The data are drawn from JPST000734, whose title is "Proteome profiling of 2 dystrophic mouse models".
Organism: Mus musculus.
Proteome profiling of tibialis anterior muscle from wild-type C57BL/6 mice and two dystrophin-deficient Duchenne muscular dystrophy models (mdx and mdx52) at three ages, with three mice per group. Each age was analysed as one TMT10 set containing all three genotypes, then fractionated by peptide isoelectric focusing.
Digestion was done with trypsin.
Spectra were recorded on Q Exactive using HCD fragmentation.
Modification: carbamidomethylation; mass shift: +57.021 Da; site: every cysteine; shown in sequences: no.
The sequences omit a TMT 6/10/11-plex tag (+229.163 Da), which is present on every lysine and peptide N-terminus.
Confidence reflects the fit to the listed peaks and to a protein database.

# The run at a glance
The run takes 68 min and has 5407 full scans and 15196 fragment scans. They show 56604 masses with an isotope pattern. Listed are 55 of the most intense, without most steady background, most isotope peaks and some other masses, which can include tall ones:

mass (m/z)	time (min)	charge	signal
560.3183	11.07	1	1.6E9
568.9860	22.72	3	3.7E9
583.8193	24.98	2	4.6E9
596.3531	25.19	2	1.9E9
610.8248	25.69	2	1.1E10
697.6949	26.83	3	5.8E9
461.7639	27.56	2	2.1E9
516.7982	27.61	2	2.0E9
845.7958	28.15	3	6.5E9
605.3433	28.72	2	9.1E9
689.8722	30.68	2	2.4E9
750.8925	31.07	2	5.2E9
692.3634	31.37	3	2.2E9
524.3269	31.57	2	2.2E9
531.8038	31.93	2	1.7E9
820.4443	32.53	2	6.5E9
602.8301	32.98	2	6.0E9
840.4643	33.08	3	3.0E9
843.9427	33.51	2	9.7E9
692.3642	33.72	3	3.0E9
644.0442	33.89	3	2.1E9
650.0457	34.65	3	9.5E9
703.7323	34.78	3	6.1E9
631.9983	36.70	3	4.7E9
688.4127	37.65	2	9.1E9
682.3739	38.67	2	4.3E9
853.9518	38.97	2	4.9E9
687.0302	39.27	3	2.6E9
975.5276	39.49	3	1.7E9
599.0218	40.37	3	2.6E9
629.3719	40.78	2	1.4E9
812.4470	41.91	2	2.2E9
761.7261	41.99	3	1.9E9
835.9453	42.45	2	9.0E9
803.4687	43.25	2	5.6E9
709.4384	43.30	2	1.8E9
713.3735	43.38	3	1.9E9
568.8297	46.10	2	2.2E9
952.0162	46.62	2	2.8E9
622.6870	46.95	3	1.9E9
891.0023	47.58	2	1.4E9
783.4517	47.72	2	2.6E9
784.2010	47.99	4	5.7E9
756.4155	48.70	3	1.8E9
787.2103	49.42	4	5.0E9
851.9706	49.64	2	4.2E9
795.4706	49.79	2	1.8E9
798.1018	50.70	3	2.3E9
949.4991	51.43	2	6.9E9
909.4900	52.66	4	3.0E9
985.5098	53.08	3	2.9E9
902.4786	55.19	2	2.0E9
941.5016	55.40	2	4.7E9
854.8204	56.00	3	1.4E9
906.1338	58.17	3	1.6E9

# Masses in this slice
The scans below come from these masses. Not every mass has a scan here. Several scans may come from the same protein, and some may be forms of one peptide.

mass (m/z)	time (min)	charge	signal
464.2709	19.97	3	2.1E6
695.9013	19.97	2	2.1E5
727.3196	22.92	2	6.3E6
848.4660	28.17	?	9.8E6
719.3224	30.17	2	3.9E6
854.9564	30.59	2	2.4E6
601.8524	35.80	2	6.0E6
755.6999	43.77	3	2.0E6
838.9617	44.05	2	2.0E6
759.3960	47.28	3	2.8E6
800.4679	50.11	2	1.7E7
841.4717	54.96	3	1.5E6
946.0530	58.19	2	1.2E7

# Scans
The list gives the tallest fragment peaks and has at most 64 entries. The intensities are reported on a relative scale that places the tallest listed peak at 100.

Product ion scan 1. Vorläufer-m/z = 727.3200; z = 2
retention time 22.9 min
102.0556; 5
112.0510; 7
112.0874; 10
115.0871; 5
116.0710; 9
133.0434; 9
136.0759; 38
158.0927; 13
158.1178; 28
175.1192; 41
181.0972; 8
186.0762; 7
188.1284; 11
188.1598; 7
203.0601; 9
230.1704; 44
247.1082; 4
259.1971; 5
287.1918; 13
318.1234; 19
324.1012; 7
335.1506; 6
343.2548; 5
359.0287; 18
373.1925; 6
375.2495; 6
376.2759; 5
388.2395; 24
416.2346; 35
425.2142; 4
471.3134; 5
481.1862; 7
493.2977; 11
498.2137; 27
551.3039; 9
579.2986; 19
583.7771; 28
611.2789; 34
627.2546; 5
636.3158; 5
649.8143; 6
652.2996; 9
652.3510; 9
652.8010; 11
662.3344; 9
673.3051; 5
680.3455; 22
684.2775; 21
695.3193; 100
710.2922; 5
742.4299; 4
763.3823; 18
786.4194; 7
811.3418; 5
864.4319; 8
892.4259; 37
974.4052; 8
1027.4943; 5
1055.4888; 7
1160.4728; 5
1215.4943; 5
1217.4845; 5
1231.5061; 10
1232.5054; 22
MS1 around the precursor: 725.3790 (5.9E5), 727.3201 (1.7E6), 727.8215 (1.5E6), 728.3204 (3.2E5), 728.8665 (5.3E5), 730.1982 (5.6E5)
Possible sequences:
1) GEYTM(ox)EYCR - very high
Assigned peaks:
102.0556; 5 = imm(E)
112.0510; 7 = ?
112.0874; 10 = imm(R-NH3)
115.0871; 5 = ?
116.0710; 9 = ?
133.0434; 9 = imm(C(cam))
136.0759; 38 = imm(Y)
158.0927; 13 = y1-NH3+
158.1178; 28 = ?
175.1192; 41 = y1+
181.0972; 8 = ?
186.0762; 7 = ?
188.1284; 11 = ?
188.1598; 7 = ?
203.0601; 9 = ?
230.1704; 44 = tag ion
247.1082; 4 = ?
259.1971; 5 = a1+
287.1918; 13 = b1+
318.1234; 19 = y2-NH3+
324.1012; 7 = ?
335.1506; 6 = y2+
343.2548; 5 = ?
359.0287; 18 = ?
373.1925; 6 = ?
375.2495; 6 = ?
376.2759; 5 = ?
388.2395; 24 = a2+
416.2346; 35 = b2+
425.2142; 4 = ?
471.3134; 5 = ?
481.1862; 7 = y3-NH3+
493.2977; 11 = ?
498.2137; 27 = y3+
551.3039; 9 = a3+
579.2986; 19 = b3+
583.7771; 28 = ?
611.2789; 34 = ?
627.2546; 5 = y4+
636.3158; 5 = ?
649.8143; 6 = ?
652.2996; 9 = ?
652.3510; 9 = a4+
652.8010; 11 = ?
662.3344; 9 = b4-H2O+
673.3051; 5 = ?
680.3455; 22 = b4+
684.2775; 21 = ?
695.3193; 100 = precursor-CH4SO++
710.2922; 5 = y5-CH4SO+
742.4299; 4 = ?
763.3823; 18 = b5-CH4SO+
786.4194; 7 = ?
811.3418; 5 = y6-CH4SO+
864.4319; 8 = ?
892.4259; 37 = b6-CH4SO+
974.4052; 8 = y7-CH4SO+
1027.4943; 5 = ?
1055.4888; 7 = b7-CH4SO+
1160.4728; 5 = ?
1215.4943; 5 = ?
1217.4845; 5 = ?
1231.5061; 10 = ?
1232.5054; 22 = ?

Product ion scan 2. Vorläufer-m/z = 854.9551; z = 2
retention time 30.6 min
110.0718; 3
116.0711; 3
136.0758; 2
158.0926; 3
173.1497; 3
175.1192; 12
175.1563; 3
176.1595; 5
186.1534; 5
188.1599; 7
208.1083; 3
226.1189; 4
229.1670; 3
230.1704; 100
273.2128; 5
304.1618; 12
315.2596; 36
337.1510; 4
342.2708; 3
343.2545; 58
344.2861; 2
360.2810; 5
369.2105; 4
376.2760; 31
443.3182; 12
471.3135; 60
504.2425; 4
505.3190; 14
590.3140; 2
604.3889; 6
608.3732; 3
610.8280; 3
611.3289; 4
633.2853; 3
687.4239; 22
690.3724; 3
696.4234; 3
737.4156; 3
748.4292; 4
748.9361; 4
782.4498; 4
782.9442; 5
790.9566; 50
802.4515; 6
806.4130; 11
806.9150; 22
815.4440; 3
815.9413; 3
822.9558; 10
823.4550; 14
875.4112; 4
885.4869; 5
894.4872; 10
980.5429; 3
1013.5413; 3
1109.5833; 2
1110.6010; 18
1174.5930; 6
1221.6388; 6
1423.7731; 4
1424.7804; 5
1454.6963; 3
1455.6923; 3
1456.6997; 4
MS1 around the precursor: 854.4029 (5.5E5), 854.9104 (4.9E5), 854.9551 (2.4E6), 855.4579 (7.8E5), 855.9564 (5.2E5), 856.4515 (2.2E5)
Possible sequences:
1) IQPQM(ox)DM(ox)VEK - very high
Assigned peaks:
110.0718; 3 = ?
116.0711; 3 = ?
136.0758; 2 = ?
158.0926; 3 = ?
173.1497; 3 = ?
175.1192; 12 = ?
175.1563; 3 = ?
176.1595; 5 = ?
186.1534; 5 = ?
188.1599; 7 = ?
208.1083; 3 = ?
226.1189; 4 = ?
229.1670; 3 = ?
230.1704; 100 = tag ion
273.2128; 5 = ?
304.1618; 12 = ?
315.2596; 36 = a1+
337.1510; 4 = ?
342.2708; 3 = ?
343.2545; 58 = b1+
344.2861; 2 = ?
360.2810; 5 = ?
369.2105; 4 = ?
376.2760; 31 = y1+
443.3182; 12 = a2+
471.3135; 60 = b2+
504.2425; 4 = ?
505.3190; 14 = y2+
590.3140; 2 = ?
604.3889; 6 = y3+
608.3732; 3 = ?
610.8280; 3 = ?
611.3289; 4 = ?
633.2853; 3 = ?
687.4239; 22 = y4-CH4SO+
690.3724; 3 = ?
696.4234; 3 = b4+
737.4156; 3 = ?
748.4292; 4 = ?
748.9361; 4 = ?
782.4498; 4 = ?
782.9442; 5 = ?
790.9566; 50 = ?
802.4515; 6 = y5-CH4SO+
806.4130; 11 = ?
806.9150; 22 = ?
815.4440; 3 = ?
815.9413; 3 = ?
822.9558; 10 = precursor-CH4SO++
823.4550; 14 = precursor-CH4SO++ iso1
875.4112; 4 = ?
885.4869; 5 = ?
894.4872; 10 = b6-CH4SO+
980.5429; 3 = ?
1013.5413; 3 = ?
1109.5833; 2 = ?
1110.6010; 18 = ?
1174.5930; 6 = y8-CH4SO+
1221.6388; 6 = ?
1423.7731; 4 = ?
1424.7804; 5 = ?
1454.6963; 3 = ?
1455.6923; 3 = ?
1456.6997; 4 = ?

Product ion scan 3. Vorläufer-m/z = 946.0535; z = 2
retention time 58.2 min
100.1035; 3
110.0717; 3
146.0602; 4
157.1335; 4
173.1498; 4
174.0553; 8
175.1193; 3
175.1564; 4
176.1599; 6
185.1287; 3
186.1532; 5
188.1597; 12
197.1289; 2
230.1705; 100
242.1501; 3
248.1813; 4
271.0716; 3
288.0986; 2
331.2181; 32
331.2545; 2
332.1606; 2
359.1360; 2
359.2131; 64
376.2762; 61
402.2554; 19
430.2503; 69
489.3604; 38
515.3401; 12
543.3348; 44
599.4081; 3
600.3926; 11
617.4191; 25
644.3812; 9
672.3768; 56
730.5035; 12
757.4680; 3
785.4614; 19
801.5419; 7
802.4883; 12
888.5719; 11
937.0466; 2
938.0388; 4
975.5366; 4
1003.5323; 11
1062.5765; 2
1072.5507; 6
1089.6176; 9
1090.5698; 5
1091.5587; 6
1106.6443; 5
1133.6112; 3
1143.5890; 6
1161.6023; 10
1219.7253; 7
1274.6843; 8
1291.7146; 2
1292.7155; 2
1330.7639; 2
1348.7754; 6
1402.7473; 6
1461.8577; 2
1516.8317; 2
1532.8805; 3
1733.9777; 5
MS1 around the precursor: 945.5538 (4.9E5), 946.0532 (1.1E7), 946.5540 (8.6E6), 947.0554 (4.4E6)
Possible sequences:
1) EALELW(diox)SALQLK - high
Assigned peaks:
100.1035; 3 = ?
110.0717; 3 = ?
146.0602; 4 = ?
157.1335; 4 = internal AL-CO
173.1498; 4 = ?
174.0553; 8 = ?
175.1193; 3 = ?
175.1564; 4 = ?
176.1599; 6 = ?
185.1287; 3 = internal AL
186.1532; 5 = ?
188.1597; 12 = ?
197.1289; 2 = ?
230.1705; 100 = tag ion
242.1501; 3 = internal LQ
248.1813; 4 = ?
271.0716; 3 = ?
288.0986; 2 = ?
331.2181; 32 = a1+
331.2545; 2 = ?
332.1606; 2 = internal LW(diox)
359.1360; 2 = ?
359.2131; 64 = b1+
376.2762; 61 = y1+
402.2554; 19 = a2+
430.2503; 69 = b2+
489.3604; 38 = y2+
515.3401; 12 = a3+
543.3348; 44 = b3+
599.4081; 3 = y3-H2O+
600.3926; 11 = y3-NH3+
617.4191; 25 = y3+
644.3812; 9 = a4+
672.3768; 56 = b4+
730.5035; 12 = y4+
757.4680; 3 = a5+
785.4614; 19 = b5+
801.5419; 7 = y5+
802.4883; 12 = ?
888.5719; 11 = y6+
937.0466; 2 = precursor-H2O++
938.0388; 4 = ?
975.5366; 4 = a6+
1003.5323; 11 = b6+
1062.5765; 2 = ?
1072.5507; 6 = b7-H2O+
1089.6176; 9 = y7-NH3+
1090.5698; 5 = b7+
1091.5587; 6 = ?
1106.6443; 5 = y7+
1133.6112; 3 = a8+
1143.5890; 6 = b8-H2O+
1161.6023; 10 = b8+
1219.7253; 7 = y8+
1274.6843; 8 = b9+
1291.7146; 2 = ?
1292.7155; 2 = ?
1330.7639; 2 = y9-H2O+
1348.7754; 6 = y9+
1402.7473; 6 = b10+
1461.8577; 2 = y10+
1516.8317; 2 = ?
1532.8805; 3 = y11+
1733.9777; 5 = ?

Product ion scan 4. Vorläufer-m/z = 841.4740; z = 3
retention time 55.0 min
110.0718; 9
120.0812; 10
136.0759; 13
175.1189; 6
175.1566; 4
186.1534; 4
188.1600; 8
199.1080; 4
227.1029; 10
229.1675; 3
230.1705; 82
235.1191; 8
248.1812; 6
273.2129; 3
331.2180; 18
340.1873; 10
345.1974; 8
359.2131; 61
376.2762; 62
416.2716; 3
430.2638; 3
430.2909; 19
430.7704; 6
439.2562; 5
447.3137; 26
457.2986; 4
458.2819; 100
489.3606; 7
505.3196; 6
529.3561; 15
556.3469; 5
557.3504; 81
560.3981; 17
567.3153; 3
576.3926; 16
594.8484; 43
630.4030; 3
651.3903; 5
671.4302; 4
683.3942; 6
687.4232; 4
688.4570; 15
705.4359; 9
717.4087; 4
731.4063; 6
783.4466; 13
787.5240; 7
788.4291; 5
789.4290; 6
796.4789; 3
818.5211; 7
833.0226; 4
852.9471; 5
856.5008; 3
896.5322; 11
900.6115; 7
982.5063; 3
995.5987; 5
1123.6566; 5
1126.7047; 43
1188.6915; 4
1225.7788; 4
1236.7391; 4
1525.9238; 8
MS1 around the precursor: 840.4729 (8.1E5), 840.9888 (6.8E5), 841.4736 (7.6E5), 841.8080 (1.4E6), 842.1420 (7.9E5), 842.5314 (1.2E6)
Possible sequences:
1) EKE(me)ITDLCNELESLK - moderate
2) EKEITD(me)LCNELESLK - very low
Assigned peaks for the first candidate:
110.0718; 9 = ?
120.0812; 10 = ?
136.0759; 13 = ?
175.1189; 6 = ?
175.1566; 4 = ?
186.1534; 4 = ?
188.1600; 8 = ?
199.1080; 4 = ?
227.1029; 10 = ?
229.1675; 3 = ?
230.1705; 82 = tag ion
235.1191; 8 = ?
248.1812; 6 = ?
273.2129; 3 = ?
331.2180; 18 = a1+
340.1873; 10 = ?
345.1974; 8 = ?
359.2131; 61 = b1+
376.2762; 62 = y1+
416.2716; 3 = ?
430.2638; 3 = ?
430.2909; 19 = ?
430.7704; 6 = ?
439.2562; 5 = ?
447.3137; 26 = ?
457.2986; 4 = ?
458.2819; 100 = ?
489.3606; 7 = y2+
505.3196; 6 = ?
529.3561; 15 = ?
556.3469; 5 = ?
557.3504; 81 = ?
560.3981; 17 = ?
567.3153; 3 = ?
576.3926; 16 = y3+
594.8484; 43 = b6++
630.4030; 3 = ?
651.3903; 5 = b7++
671.4302; 4 = ?
683.3942; 6 = ?
687.4232; 4 = y4-H2O+
688.4570; 15 = ?
705.4359; 9 = y4+
717.4087; 4 = ?
731.4063; 6 = b8++
783.4466; 13 = ?
787.5240; 7 = ?
788.4291; 5 = b9++
789.4290; 6 = ?
796.4789; 3 = ?
818.5211; 7 = y5+
833.0226; 4 = ?
852.9471; 5 = b10++
856.5008; 3 = ?
896.5322; 11 = ?
900.6115; 7 = ?
982.5063; 3 = ?
995.5987; 5 = ?
1123.6566; 5 = ?
1126.7047; 43 = ?
1188.6915; 4 = b6+
1225.7788; 4 = ?
1236.7391; 4 = ?
1525.9238; 8 = ?

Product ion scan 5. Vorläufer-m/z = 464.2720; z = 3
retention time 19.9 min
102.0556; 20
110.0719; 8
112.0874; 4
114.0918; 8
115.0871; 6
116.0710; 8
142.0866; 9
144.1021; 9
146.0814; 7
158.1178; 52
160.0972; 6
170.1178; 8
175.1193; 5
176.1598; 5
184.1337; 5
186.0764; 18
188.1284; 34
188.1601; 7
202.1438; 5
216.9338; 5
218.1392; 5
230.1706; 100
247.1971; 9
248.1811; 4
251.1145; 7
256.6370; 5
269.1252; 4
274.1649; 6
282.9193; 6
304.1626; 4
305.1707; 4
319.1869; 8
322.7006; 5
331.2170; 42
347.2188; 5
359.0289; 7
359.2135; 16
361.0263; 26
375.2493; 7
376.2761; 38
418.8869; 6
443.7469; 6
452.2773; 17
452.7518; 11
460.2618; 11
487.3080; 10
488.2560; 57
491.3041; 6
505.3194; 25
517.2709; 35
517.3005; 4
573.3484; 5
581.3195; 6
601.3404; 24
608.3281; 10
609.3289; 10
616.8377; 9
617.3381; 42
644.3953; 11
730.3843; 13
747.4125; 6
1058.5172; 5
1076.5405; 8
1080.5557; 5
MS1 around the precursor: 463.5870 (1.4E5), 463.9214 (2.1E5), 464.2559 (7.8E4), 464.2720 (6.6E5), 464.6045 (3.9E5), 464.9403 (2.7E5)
Possible sequences:
1) EELEREK - very high
Assigned peaks:
102.0556; 20 = imm(E)
110.0719; 8 = ?
112.0874; 4 = imm(R-NH3)
114.0918; 8 = ?
115.0871; 6 = ?
116.0710; 8 = ?
142.0866; 9 = ?
144.1021; 9 = ?
146.0814; 7 = ?
158.1178; 52 = ?
160.0972; 6 = ?
170.1178; 8 = ?
175.1193; 5 = ?
176.1598; 5 = ?
184.1337; 5 = ?
186.0764; 18 = ?
188.1284; 34 = ?
188.1601; 7 = ?
202.1438; 5 = ?
216.9338; 5 = ?
218.1392; 5 = ?
230.1706; 100 = tag ion
247.1971; 9 = ?
248.1811; 4 = ?
251.1145; 7 = ?
256.6370; 5 = ?
269.1252; 4 = ?
274.1649; 6 = ?
282.9193; 6 = ?
304.1626; 4 = ?
305.1707; 4 = ?
319.1869; 8 = ?
322.7006; 5 = y3-NH3++
331.2170; 42 = y3++
347.2188; 5 = ?
359.0289; 7 = ?
359.2135; 16 = b1+
361.0263; 26 = ?
375.2493; 7 = ?
376.2761; 38 = y1+
418.8869; 6 = ?
443.7469; 6 = b5++
452.2773; 17 = y5++
452.7518; 11 = ?
460.2618; 11 = a2+
487.3080; 10 = y2-H2O+
488.2560; 57 = b2+
491.3041; 6 = ?
505.3194; 25 = y2+
517.2709; 35 = ?
517.3005; 4 = ?
573.3484; 5 = a3+
581.3195; 6 = ?
601.3404; 24 = b3+
608.3281; 10 = ?
609.3289; 10 = ?
616.8377; 9 = ?
617.3381; 42 = ?
644.3953; 11 = y3-NH3+
730.3843; 13 = b4+
747.4125; 6 = ?
1058.5172; 5 = ?
1076.5405; 8 = ?
1080.5557; 5 = ?

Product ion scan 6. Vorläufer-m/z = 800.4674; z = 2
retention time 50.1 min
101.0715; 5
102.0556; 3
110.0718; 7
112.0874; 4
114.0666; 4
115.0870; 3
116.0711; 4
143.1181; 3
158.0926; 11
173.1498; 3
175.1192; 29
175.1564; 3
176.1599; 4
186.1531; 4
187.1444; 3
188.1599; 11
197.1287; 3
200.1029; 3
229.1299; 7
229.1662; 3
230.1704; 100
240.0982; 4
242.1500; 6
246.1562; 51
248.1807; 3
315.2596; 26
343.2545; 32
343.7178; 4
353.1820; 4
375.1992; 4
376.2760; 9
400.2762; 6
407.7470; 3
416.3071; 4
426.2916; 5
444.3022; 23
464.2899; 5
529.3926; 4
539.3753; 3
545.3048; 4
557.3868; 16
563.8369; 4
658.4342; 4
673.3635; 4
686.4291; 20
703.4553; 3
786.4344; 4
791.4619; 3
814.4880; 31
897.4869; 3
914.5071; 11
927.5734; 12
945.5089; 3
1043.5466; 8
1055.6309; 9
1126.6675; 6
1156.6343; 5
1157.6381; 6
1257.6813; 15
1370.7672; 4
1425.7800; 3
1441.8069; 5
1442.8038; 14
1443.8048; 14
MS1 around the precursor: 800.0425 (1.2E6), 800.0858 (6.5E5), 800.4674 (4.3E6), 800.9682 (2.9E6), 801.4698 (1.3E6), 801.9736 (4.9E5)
Possible sequences:
1) LTLEQLQAVEAR - very high
Assigned peaks:
101.0715; 5 = imm(Q)
102.0556; 3 = imm(E)
110.0718; 7 = ?
112.0874; 4 = imm(R-NH3)
114.0666; 4 = ?
115.0870; 3 = ?
116.0711; 4 = ?
143.1181; 3 = ?
158.0926; 11 = y1-NH3+
173.1498; 3 = ?
175.1192; 29 = y1+
175.1564; 3 = ?
176.1599; 4 = ?
186.1531; 4 = ?
187.1444; 3 = ?
188.1599; 11 = ?
197.1287; 3 = ?
200.1029; 3 = internal QA
229.1299; 7 = y2-NH3+
229.1662; 3 = ?
230.1704; 100 = tag ion
240.0982; 4 = ?
242.1500; 6 = internal QL
246.1562; 51 = y2+
248.1807; 3 = ?
315.2596; 26 = a1+
343.2545; 32 = b1+
343.7178; 4 = ?
353.1820; 4 = ?
375.1992; 4 = y3+
376.2760; 9 = ?
400.2762; 6 = ?
407.7470; 3 = ?
416.3071; 4 = a2+
426.2916; 5 = b2-H2O+
444.3022; 23 = b2+
464.2899; 5 = ?
529.3926; 4 = a3+
539.3753; 3 = b3-H2O+
545.3048; 4 = y5+
557.3868; 16 = b3+
563.8369; 4 = ?
658.4342; 4 = a4+
673.3635; 4 = y6+
686.4291; 20 = b4+
703.4553; 3 = ?
786.4344; 4 = ?
791.4619; 3 = precursor-H2O++
814.4880; 31 = b5+
897.4869; 3 = y8-NH3+
914.5071; 11 = y8+
927.5734; 12 = b6+
945.5089; 3 = ?
1043.5466; 8 = y9+
1055.6309; 9 = b7+
1126.6675; 6 = b8+
1156.6343; 5 = y10+
1157.6381; 6 = y10+ iso1
1257.6813; 15 = y11+
1370.7672; 4 = ?
1425.7800; 3 = ?
1441.8069; 5 = ?
1442.8038; 14 = ?
1443.8048; 14 = ?

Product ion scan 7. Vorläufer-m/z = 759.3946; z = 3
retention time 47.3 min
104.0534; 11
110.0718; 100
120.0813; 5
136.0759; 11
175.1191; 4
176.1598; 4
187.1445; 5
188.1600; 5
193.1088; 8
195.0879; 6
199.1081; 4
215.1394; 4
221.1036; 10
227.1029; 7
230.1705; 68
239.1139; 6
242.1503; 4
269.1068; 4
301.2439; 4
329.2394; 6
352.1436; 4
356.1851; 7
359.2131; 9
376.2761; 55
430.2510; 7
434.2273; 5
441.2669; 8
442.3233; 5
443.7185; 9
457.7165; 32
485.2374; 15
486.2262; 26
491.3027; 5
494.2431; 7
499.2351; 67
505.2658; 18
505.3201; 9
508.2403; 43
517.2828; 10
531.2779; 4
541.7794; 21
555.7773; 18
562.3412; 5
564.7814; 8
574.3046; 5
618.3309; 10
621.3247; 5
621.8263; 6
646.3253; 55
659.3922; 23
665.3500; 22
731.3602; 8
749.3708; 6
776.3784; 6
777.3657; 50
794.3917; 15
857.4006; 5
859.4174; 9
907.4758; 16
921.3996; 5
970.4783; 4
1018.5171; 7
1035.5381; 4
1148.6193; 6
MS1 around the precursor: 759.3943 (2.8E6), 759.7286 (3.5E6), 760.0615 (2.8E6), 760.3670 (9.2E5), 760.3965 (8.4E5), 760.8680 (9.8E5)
Possible sequences:
1) EASEMHTLLQLECEK - very high
Assigned peaks:
104.0534; 11 = imm(M)
110.0718; 100 = imm(H)
120.0813; 5 = ?
136.0759; 11 = ?
175.1191; 4 = ?
176.1598; 4 = ?
187.1445; 5 = internal TL-CO
188.1600; 5 = ?
193.1088; 8 = ?
195.0879; 6 = ?
199.1081; 4 = ?
215.1394; 4 = internal TL
221.1036; 10 = internal HT-H2O
227.1029; 7 = ?
230.1705; 68 = tag ion
239.1139; 6 = internal HT
242.1503; 4 = internal LQ
269.1068; 4 = internal MH
301.2439; 4 = ?
329.2394; 6 = ?
352.1436; 4 = ?
356.1851; 7 = ?
359.2131; 9 = b1+
376.2761; 55 = y1+
430.2510; 7 = b2+
434.2273; 5 = ?
441.2669; 8 = ?
442.3233; 5 = ?
443.7185; 9 = ?
457.7165; 32 = b6++
485.2374; 15 = ?
486.2262; 26 = ?
491.3027; 5 = ?
494.2431; 7 = ?
499.2351; 67 = b7-H2O++
505.2658; 18 = ?
505.3201; 9 = y2+
508.2403; 43 = b7++
517.2828; 10 = b3+
531.2779; 4 = ?
541.7794; 21 = ?
555.7773; 18 = b8-H2O++
562.3412; 5 = ?
564.7814; 8 = b8++
574.3046; 5 = ?
618.3309; 10 = a4+
621.3247; 5 = b9++
621.8263; 6 = b9++ iso1
646.3253; 55 = b4+
659.3922; 23 = ?
665.3500; 22 = y3+
731.3602; 8 = ?
749.3708; 6 = a5+
776.3784; 6 = y4-H2O+
777.3657; 50 = b5+
794.3917; 15 = y4+
857.4006; 5 = ?
859.4174; 9 = ?
907.4758; 16 = y5+
921.3996; 5 = ?
970.4783; 4 = ?
1018.5171; 7 = y6-NH3+
1035.5381; 4 = y6+
1148.6193; 6 = y7+

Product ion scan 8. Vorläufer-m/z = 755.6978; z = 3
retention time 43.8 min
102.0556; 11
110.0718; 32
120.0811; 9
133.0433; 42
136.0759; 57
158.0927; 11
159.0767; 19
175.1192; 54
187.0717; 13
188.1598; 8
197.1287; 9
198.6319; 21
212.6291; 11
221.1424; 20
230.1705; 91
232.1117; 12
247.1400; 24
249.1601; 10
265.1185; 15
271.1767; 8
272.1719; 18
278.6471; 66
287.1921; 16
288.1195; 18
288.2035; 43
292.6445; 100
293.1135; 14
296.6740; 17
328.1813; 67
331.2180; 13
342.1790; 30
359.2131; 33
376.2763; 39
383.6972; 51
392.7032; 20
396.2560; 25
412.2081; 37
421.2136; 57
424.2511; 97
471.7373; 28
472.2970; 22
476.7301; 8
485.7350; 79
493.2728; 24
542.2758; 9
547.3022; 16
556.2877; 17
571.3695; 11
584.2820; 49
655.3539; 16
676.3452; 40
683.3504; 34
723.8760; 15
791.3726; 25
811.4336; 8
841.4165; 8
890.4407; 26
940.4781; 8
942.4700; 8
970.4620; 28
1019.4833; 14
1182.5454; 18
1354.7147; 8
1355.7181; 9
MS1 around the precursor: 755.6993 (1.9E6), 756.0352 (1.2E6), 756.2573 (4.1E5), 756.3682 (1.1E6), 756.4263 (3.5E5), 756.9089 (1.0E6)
Possible sequences:
1) GHCVTGEIYEVDEQMLR - very high
Assigned peaks:
102.0556; 11 = imm(E)
110.0718; 32 = imm(H)
120.0811; 9 = ?
133.0433; 42 = imm(C(cam))
136.0759; 57 = imm(Y)
158.0927; 11 = y1-NH3+
159.0767; 19 = internal TG
175.1192; 54 = y1+
187.0717; 13 = internal GE
188.1598; 8 = ?
197.1287; 9 = ?
198.6319; 21 = ?
212.6291; 11 = b2++
221.1424; 20 = ?
230.1705; 91 = tag ion
232.1117; 12 = ?
247.1400; 24 = ?
249.1601; 10 = ?
265.1185; 15 = internal YE-CO
271.1767; 8 = y2-NH3+
272.1719; 18 = ?
278.6471; 66 = ?
287.1921; 16 = b1+
288.1195; 18 = internal TGE
288.2035; 43 = y2+
292.6445; 100 = b3++
293.1135; 14 = internal YE
296.6740; 17 = ?
328.1813; 67 = ?
331.2180; 13 = ?
342.1790; 30 = b4++
359.2131; 33 = ?
376.2763; 39 = ?
383.6972; 51 = b5-H2O++
392.7032; 20 = b5++
396.2560; 25 = a2+
412.2081; 37 = b6-H2O++
421.2136; 57 = b6++
424.2511; 97 = b2+
471.7373; 28 = ?
472.2970; 22 = ?
476.7301; 8 = b7-H2O++
485.7350; 79 = b7++
493.2728; 24 = ?
542.2758; 9 = b8++
547.3022; 16 = y4+
556.2877; 17 = a3+
571.3695; 11 = ?
584.2820; 49 = b3+
655.3539; 16 = a4+
676.3452; 40 = y5+
683.3504; 34 = b4+
723.8760; 15 = ?
791.3726; 25 = y6+
811.4336; 8 = ?
841.4165; 8 = b6+
890.4407; 26 = y7+
940.4781; 8 = ?
942.4700; 8 = a7+
970.4620; 28 = b7+
1019.4833; 14 = y8+
1182.5454; 18 = y9+
1354.7147; 8 = ?
1355.7181; 9 = ?

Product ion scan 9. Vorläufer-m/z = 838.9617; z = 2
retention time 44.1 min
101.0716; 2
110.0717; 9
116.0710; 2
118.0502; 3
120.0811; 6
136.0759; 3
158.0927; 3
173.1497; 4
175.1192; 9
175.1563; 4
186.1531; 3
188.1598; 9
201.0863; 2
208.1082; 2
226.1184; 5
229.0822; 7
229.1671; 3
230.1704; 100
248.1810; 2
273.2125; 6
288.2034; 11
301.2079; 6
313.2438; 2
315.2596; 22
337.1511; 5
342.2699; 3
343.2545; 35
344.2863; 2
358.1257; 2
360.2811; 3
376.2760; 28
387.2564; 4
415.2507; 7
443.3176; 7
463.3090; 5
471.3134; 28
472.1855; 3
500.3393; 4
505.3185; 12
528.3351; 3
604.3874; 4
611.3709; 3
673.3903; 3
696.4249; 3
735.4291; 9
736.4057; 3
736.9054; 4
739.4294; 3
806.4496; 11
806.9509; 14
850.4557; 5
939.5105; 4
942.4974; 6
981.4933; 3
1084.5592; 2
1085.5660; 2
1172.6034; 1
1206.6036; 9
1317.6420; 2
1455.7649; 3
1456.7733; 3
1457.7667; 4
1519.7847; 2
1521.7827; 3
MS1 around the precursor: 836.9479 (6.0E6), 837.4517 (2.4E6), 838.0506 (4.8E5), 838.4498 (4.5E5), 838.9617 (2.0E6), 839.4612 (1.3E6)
Compared with scan 2, this peptide measures about 31.99 Da lighter. Recurring here: that scan's b1+, b2+, b4+, y1+, y2+ and y3+.
Possible sequences:
1) IQPQMDMVEK - very high
Assigned peaks:
101.0716; 2 = imm(Q)
110.0717; 9 = ?
116.0710; 2 = ?
118.0502; 3 = ?
120.0811; 6 = ?
136.0759; 3 = ?
158.0927; 3 = ?
173.1497; 4 = ?
175.1192; 9 = ?
175.1563; 4 = ?
186.1531; 3 = ?
188.1598; 9 = ?
201.0863; 2 = ?
208.1082; 2 = ?
226.1184; 5 = ?
229.0822; 7 = ?
229.1671; 3 = ?
230.1704; 100 = tag ion
248.1810; 2 = ?
273.2125; 6 = ?
288.2034; 11 = ?
301.2079; 6 = ?
313.2438; 2 = ?
315.2596; 22 = a1+
337.1511; 5 = ?
342.2699; 3 = ?
343.2545; 35 = b1+
344.2863; 2 = ?
358.1257; 2 = ?
360.2811; 3 = ?
376.2760; 28 = y1+
387.2564; 4 = ?
415.2507; 7 = ?
443.3176; 7 = a2+
463.3090; 5 = ?
471.3134; 28 = b2+
472.1855; 3 = internal PQMD
500.3393; 4 = ?
505.3185; 12 = y2+
528.3351; 3 = ?
604.3874; 4 = y3+
611.3709; 3 = ?
673.3903; 3 = ?
696.4249; 3 = b4+
735.4291; 9 = y4+
736.4057; 3 = ?
736.9054; 4 = ?
739.4294; 3 = ?
806.4496; 11 = ?
806.9509; 14 = ?
850.4557; 5 = y5+
939.5105; 4 = ?
942.4974; 6 = b6+
981.4933; 3 = y6+
1084.5592; 2 = ?
1085.5660; 2 = ?
1172.6034; 1 = b8+
1206.6036; 9 = y8+
1317.6420; 2 = y9-NH3+
1455.7649; 3 = ?
1456.7733; 3 = ?
1457.7667; 4 = ?
1519.7847; 2 = ?
1521.7827; 3 = ?

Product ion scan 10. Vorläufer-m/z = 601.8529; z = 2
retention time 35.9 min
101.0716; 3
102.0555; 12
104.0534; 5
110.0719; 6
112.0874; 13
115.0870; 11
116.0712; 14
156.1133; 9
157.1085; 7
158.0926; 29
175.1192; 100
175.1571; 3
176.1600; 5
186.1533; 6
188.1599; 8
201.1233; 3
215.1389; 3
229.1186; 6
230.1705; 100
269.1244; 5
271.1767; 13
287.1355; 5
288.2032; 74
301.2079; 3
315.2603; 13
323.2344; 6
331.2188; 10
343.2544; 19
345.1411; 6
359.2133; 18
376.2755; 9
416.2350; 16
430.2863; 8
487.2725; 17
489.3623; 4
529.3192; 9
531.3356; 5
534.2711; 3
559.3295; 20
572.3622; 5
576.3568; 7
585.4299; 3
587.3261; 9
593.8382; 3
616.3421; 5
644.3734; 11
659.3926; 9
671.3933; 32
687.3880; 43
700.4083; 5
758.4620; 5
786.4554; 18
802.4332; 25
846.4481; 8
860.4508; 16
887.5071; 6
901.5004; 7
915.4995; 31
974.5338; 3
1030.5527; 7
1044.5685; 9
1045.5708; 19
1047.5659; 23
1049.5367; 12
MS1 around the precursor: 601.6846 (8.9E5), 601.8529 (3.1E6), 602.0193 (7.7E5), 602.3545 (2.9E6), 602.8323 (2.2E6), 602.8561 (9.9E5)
Possible sequences:
1) LSEQVELR - very high
Assigned peaks:
101.0716; 3 = imm(Q)
102.0555; 12 = imm(E)
104.0534; 5 = ?
110.0719; 6 = ?
112.0874; 13 = imm(R-NH3)
115.0870; 11 = ?
116.0712; 14 = ?
156.1133; 9 = ?
157.1085; 7 = y1-H2O+
158.0926; 29 = y1-NH3+
175.1192; 100 = y1+
175.1571; 3 = ?
176.1600; 5 = ?
186.1533; 6 = ?
188.1599; 8 = ?
201.1233; 3 = internal VE-CO
215.1389; 3 = ?
229.1186; 6 = internal VE
230.1705; 100 = tag ion
269.1244; 5 = ?
271.1767; 13 = y2-NH3+
287.1355; 5 = ?
288.2032; 74 = y2+
301.2079; 3 = ?
315.2603; 13 = a1+
323.2344; 6 = ?
331.2188; 10 = ?
343.2544; 19 = b1+
345.1411; 6 = internal SEQ
359.2133; 18 = ?
376.2755; 9 = ?
416.2350; 16 = ?
430.2863; 8 = b2+
487.2725; 17 = ?
489.3623; 4 = ?
529.3192; 9 = ?
531.3356; 5 = a3+
534.2711; 3 = ?
559.3295; 20 = b3+
572.3622; 5 = ?
576.3568; 7 = ?
585.4299; 3 = ?
587.3261; 9 = ?
593.8382; 3 = ?
616.3421; 5 = ?
644.3734; 11 = y5+
659.3926; 9 = a4+
671.3933; 32 = ?
687.3880; 43 = b4+
700.4083; 5 = ?
758.4620; 5 = a5+
786.4554; 18 = b5+
802.4332; 25 = ?
846.4481; 8 = ?
860.4508; 16 = y7+
887.5071; 6 = a6+
901.5004; 7 = ?
915.4995; 31 = b6+
974.5338; 3 = ?
1030.5527; 7 = ?
1044.5685; 9 = ?
1045.5708; 19 = ?
1047.5659; 23 = ?
1049.5367; 12 = ?

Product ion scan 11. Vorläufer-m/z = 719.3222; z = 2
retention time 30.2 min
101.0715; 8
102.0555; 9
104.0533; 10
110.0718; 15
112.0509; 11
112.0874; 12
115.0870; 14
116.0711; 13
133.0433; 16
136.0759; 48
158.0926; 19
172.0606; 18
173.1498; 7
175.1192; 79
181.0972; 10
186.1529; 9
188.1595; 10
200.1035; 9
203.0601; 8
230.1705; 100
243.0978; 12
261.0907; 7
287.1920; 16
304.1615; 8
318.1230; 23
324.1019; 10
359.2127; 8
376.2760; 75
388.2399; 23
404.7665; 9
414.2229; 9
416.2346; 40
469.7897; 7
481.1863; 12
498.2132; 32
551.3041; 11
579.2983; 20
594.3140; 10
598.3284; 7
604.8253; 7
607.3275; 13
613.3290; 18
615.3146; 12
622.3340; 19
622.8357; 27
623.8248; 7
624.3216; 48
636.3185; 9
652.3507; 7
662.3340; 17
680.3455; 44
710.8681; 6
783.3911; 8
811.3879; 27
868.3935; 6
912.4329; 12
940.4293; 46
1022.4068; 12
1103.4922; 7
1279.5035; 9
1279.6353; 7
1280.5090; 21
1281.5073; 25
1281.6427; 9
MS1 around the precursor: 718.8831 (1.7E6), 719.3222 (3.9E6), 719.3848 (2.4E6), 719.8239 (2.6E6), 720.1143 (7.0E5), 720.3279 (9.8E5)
Compared with scan 1, this peptide measures about 16.00 Da lighter. The peaks in common include scan 1's b1+, b2+, b3+, b4+, y1+ and y3+.
Possible sequences:
1) GEYTMEYCR - very high
Assigned peaks:
101.0715; 8 = ?
102.0555; 9 = imm(E)
104.0533; 10 = imm(M)
110.0718; 15 = ?
112.0509; 11 = ?
112.0874; 12 = imm(R-NH3)
115.0870; 14 = ?
116.0711; 13 = ?
133.0433; 16 = imm(C(cam))
136.0759; 48 = imm(Y)
158.0926; 19 = y1-NH3+
172.0606; 18 = ?
173.1498; 7 = ?
175.1192; 79 = y1+
181.0972; 10 = ?
186.1529; 9 = ?
188.1595; 10 = ?
200.1035; 9 = ?
203.0601; 8 = ?
230.1705; 100 = tag ion
243.0978; 12 = ?
261.0907; 7 = internal ME
287.1920; 16 = b1+
304.1615; 8 = ?
318.1230; 23 = y2-NH3+
324.1019; 10 = internal YC
359.2127; 8 = ?
376.2760; 75 = ?
388.2399; 23 = a2+
404.7665; 9 = ?
414.2229; 9 = ?
416.2346; 40 = b2+
469.7897; 7 = ?
481.1863; 12 = y3-NH3+
498.2132; 32 = y3+
551.3041; 11 = a3+
579.2983; 20 = b3+
594.3140; 10 = ?
598.3284; 7 = ?
604.8253; 7 = ?
607.3275; 13 = ?
613.3290; 18 = ?
615.3146; 12 = ?
622.3340; 19 = ?
622.8357; 27 = ?
623.8248; 7 = ?
624.3216; 48 = ?
636.3185; 9 = ?
652.3507; 7 = a4+
662.3340; 17 = b4-H2O+
680.3455; 44 = b4+
710.8681; 6 = ?
783.3911; 8 = a5+
811.3879; 27 = b5+
868.3935; 6 = ?
912.4329; 12 = a6+
940.4293; 46 = b6+
1022.4068; 12 = y7+
1103.4922; 7 = b7+
1279.5035; 9 = ?
1279.6353; 7 = ?
1280.5090; 21 = ?
1281.5073; 25 = ?
1281.6427; 9 = ?

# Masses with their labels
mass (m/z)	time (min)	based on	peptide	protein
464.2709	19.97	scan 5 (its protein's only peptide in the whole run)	EELEREK	Gimap4 (rests on one peptide)
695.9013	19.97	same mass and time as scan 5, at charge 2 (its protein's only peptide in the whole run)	EELEREK	Gimap4 (rests on one peptide)
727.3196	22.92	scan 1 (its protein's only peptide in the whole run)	GEYTM(ox)EYCR	Gfm1 (rests on one peptide)
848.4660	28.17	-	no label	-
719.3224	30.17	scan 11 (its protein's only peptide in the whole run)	GEYTMEYCR	Gfm1 (rests on one peptide)
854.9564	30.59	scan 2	IQPQM(ox)DM(ox)VEK	Fn3krp
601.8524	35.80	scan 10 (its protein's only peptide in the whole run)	LSEQVELR	Pnpla2 (rests on one peptide)
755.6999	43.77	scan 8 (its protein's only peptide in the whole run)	GHCVTGEIYEVDEQMLR	Ggact (rests on one peptide)
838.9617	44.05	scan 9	IQPQMDMVEK	Fn3krp
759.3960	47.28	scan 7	EASEMHTLLQLECEK	Ktn1
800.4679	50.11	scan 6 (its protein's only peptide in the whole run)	LTLEQLQAVEAR	Nudt16 (rests on one peptide)
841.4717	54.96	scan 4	EKE(me)ITDLCNELESLK (site uncertain)	Ktn1
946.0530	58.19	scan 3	EALELW(diox)SALQLK	Fn3krp

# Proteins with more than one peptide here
- Scans 2, 3 and 9: 2 peptides of Ketosamine-3-kinase (Fn3krp, Q8K274). These scans cover residues 173-182 and 188-199 of its 309 residues.
- Scans 4 and 7: 2 peptides of Kinectin (Ktn1, Q61595). These scans cover residues 981-995 and 1100-1114 of its 1327 residues.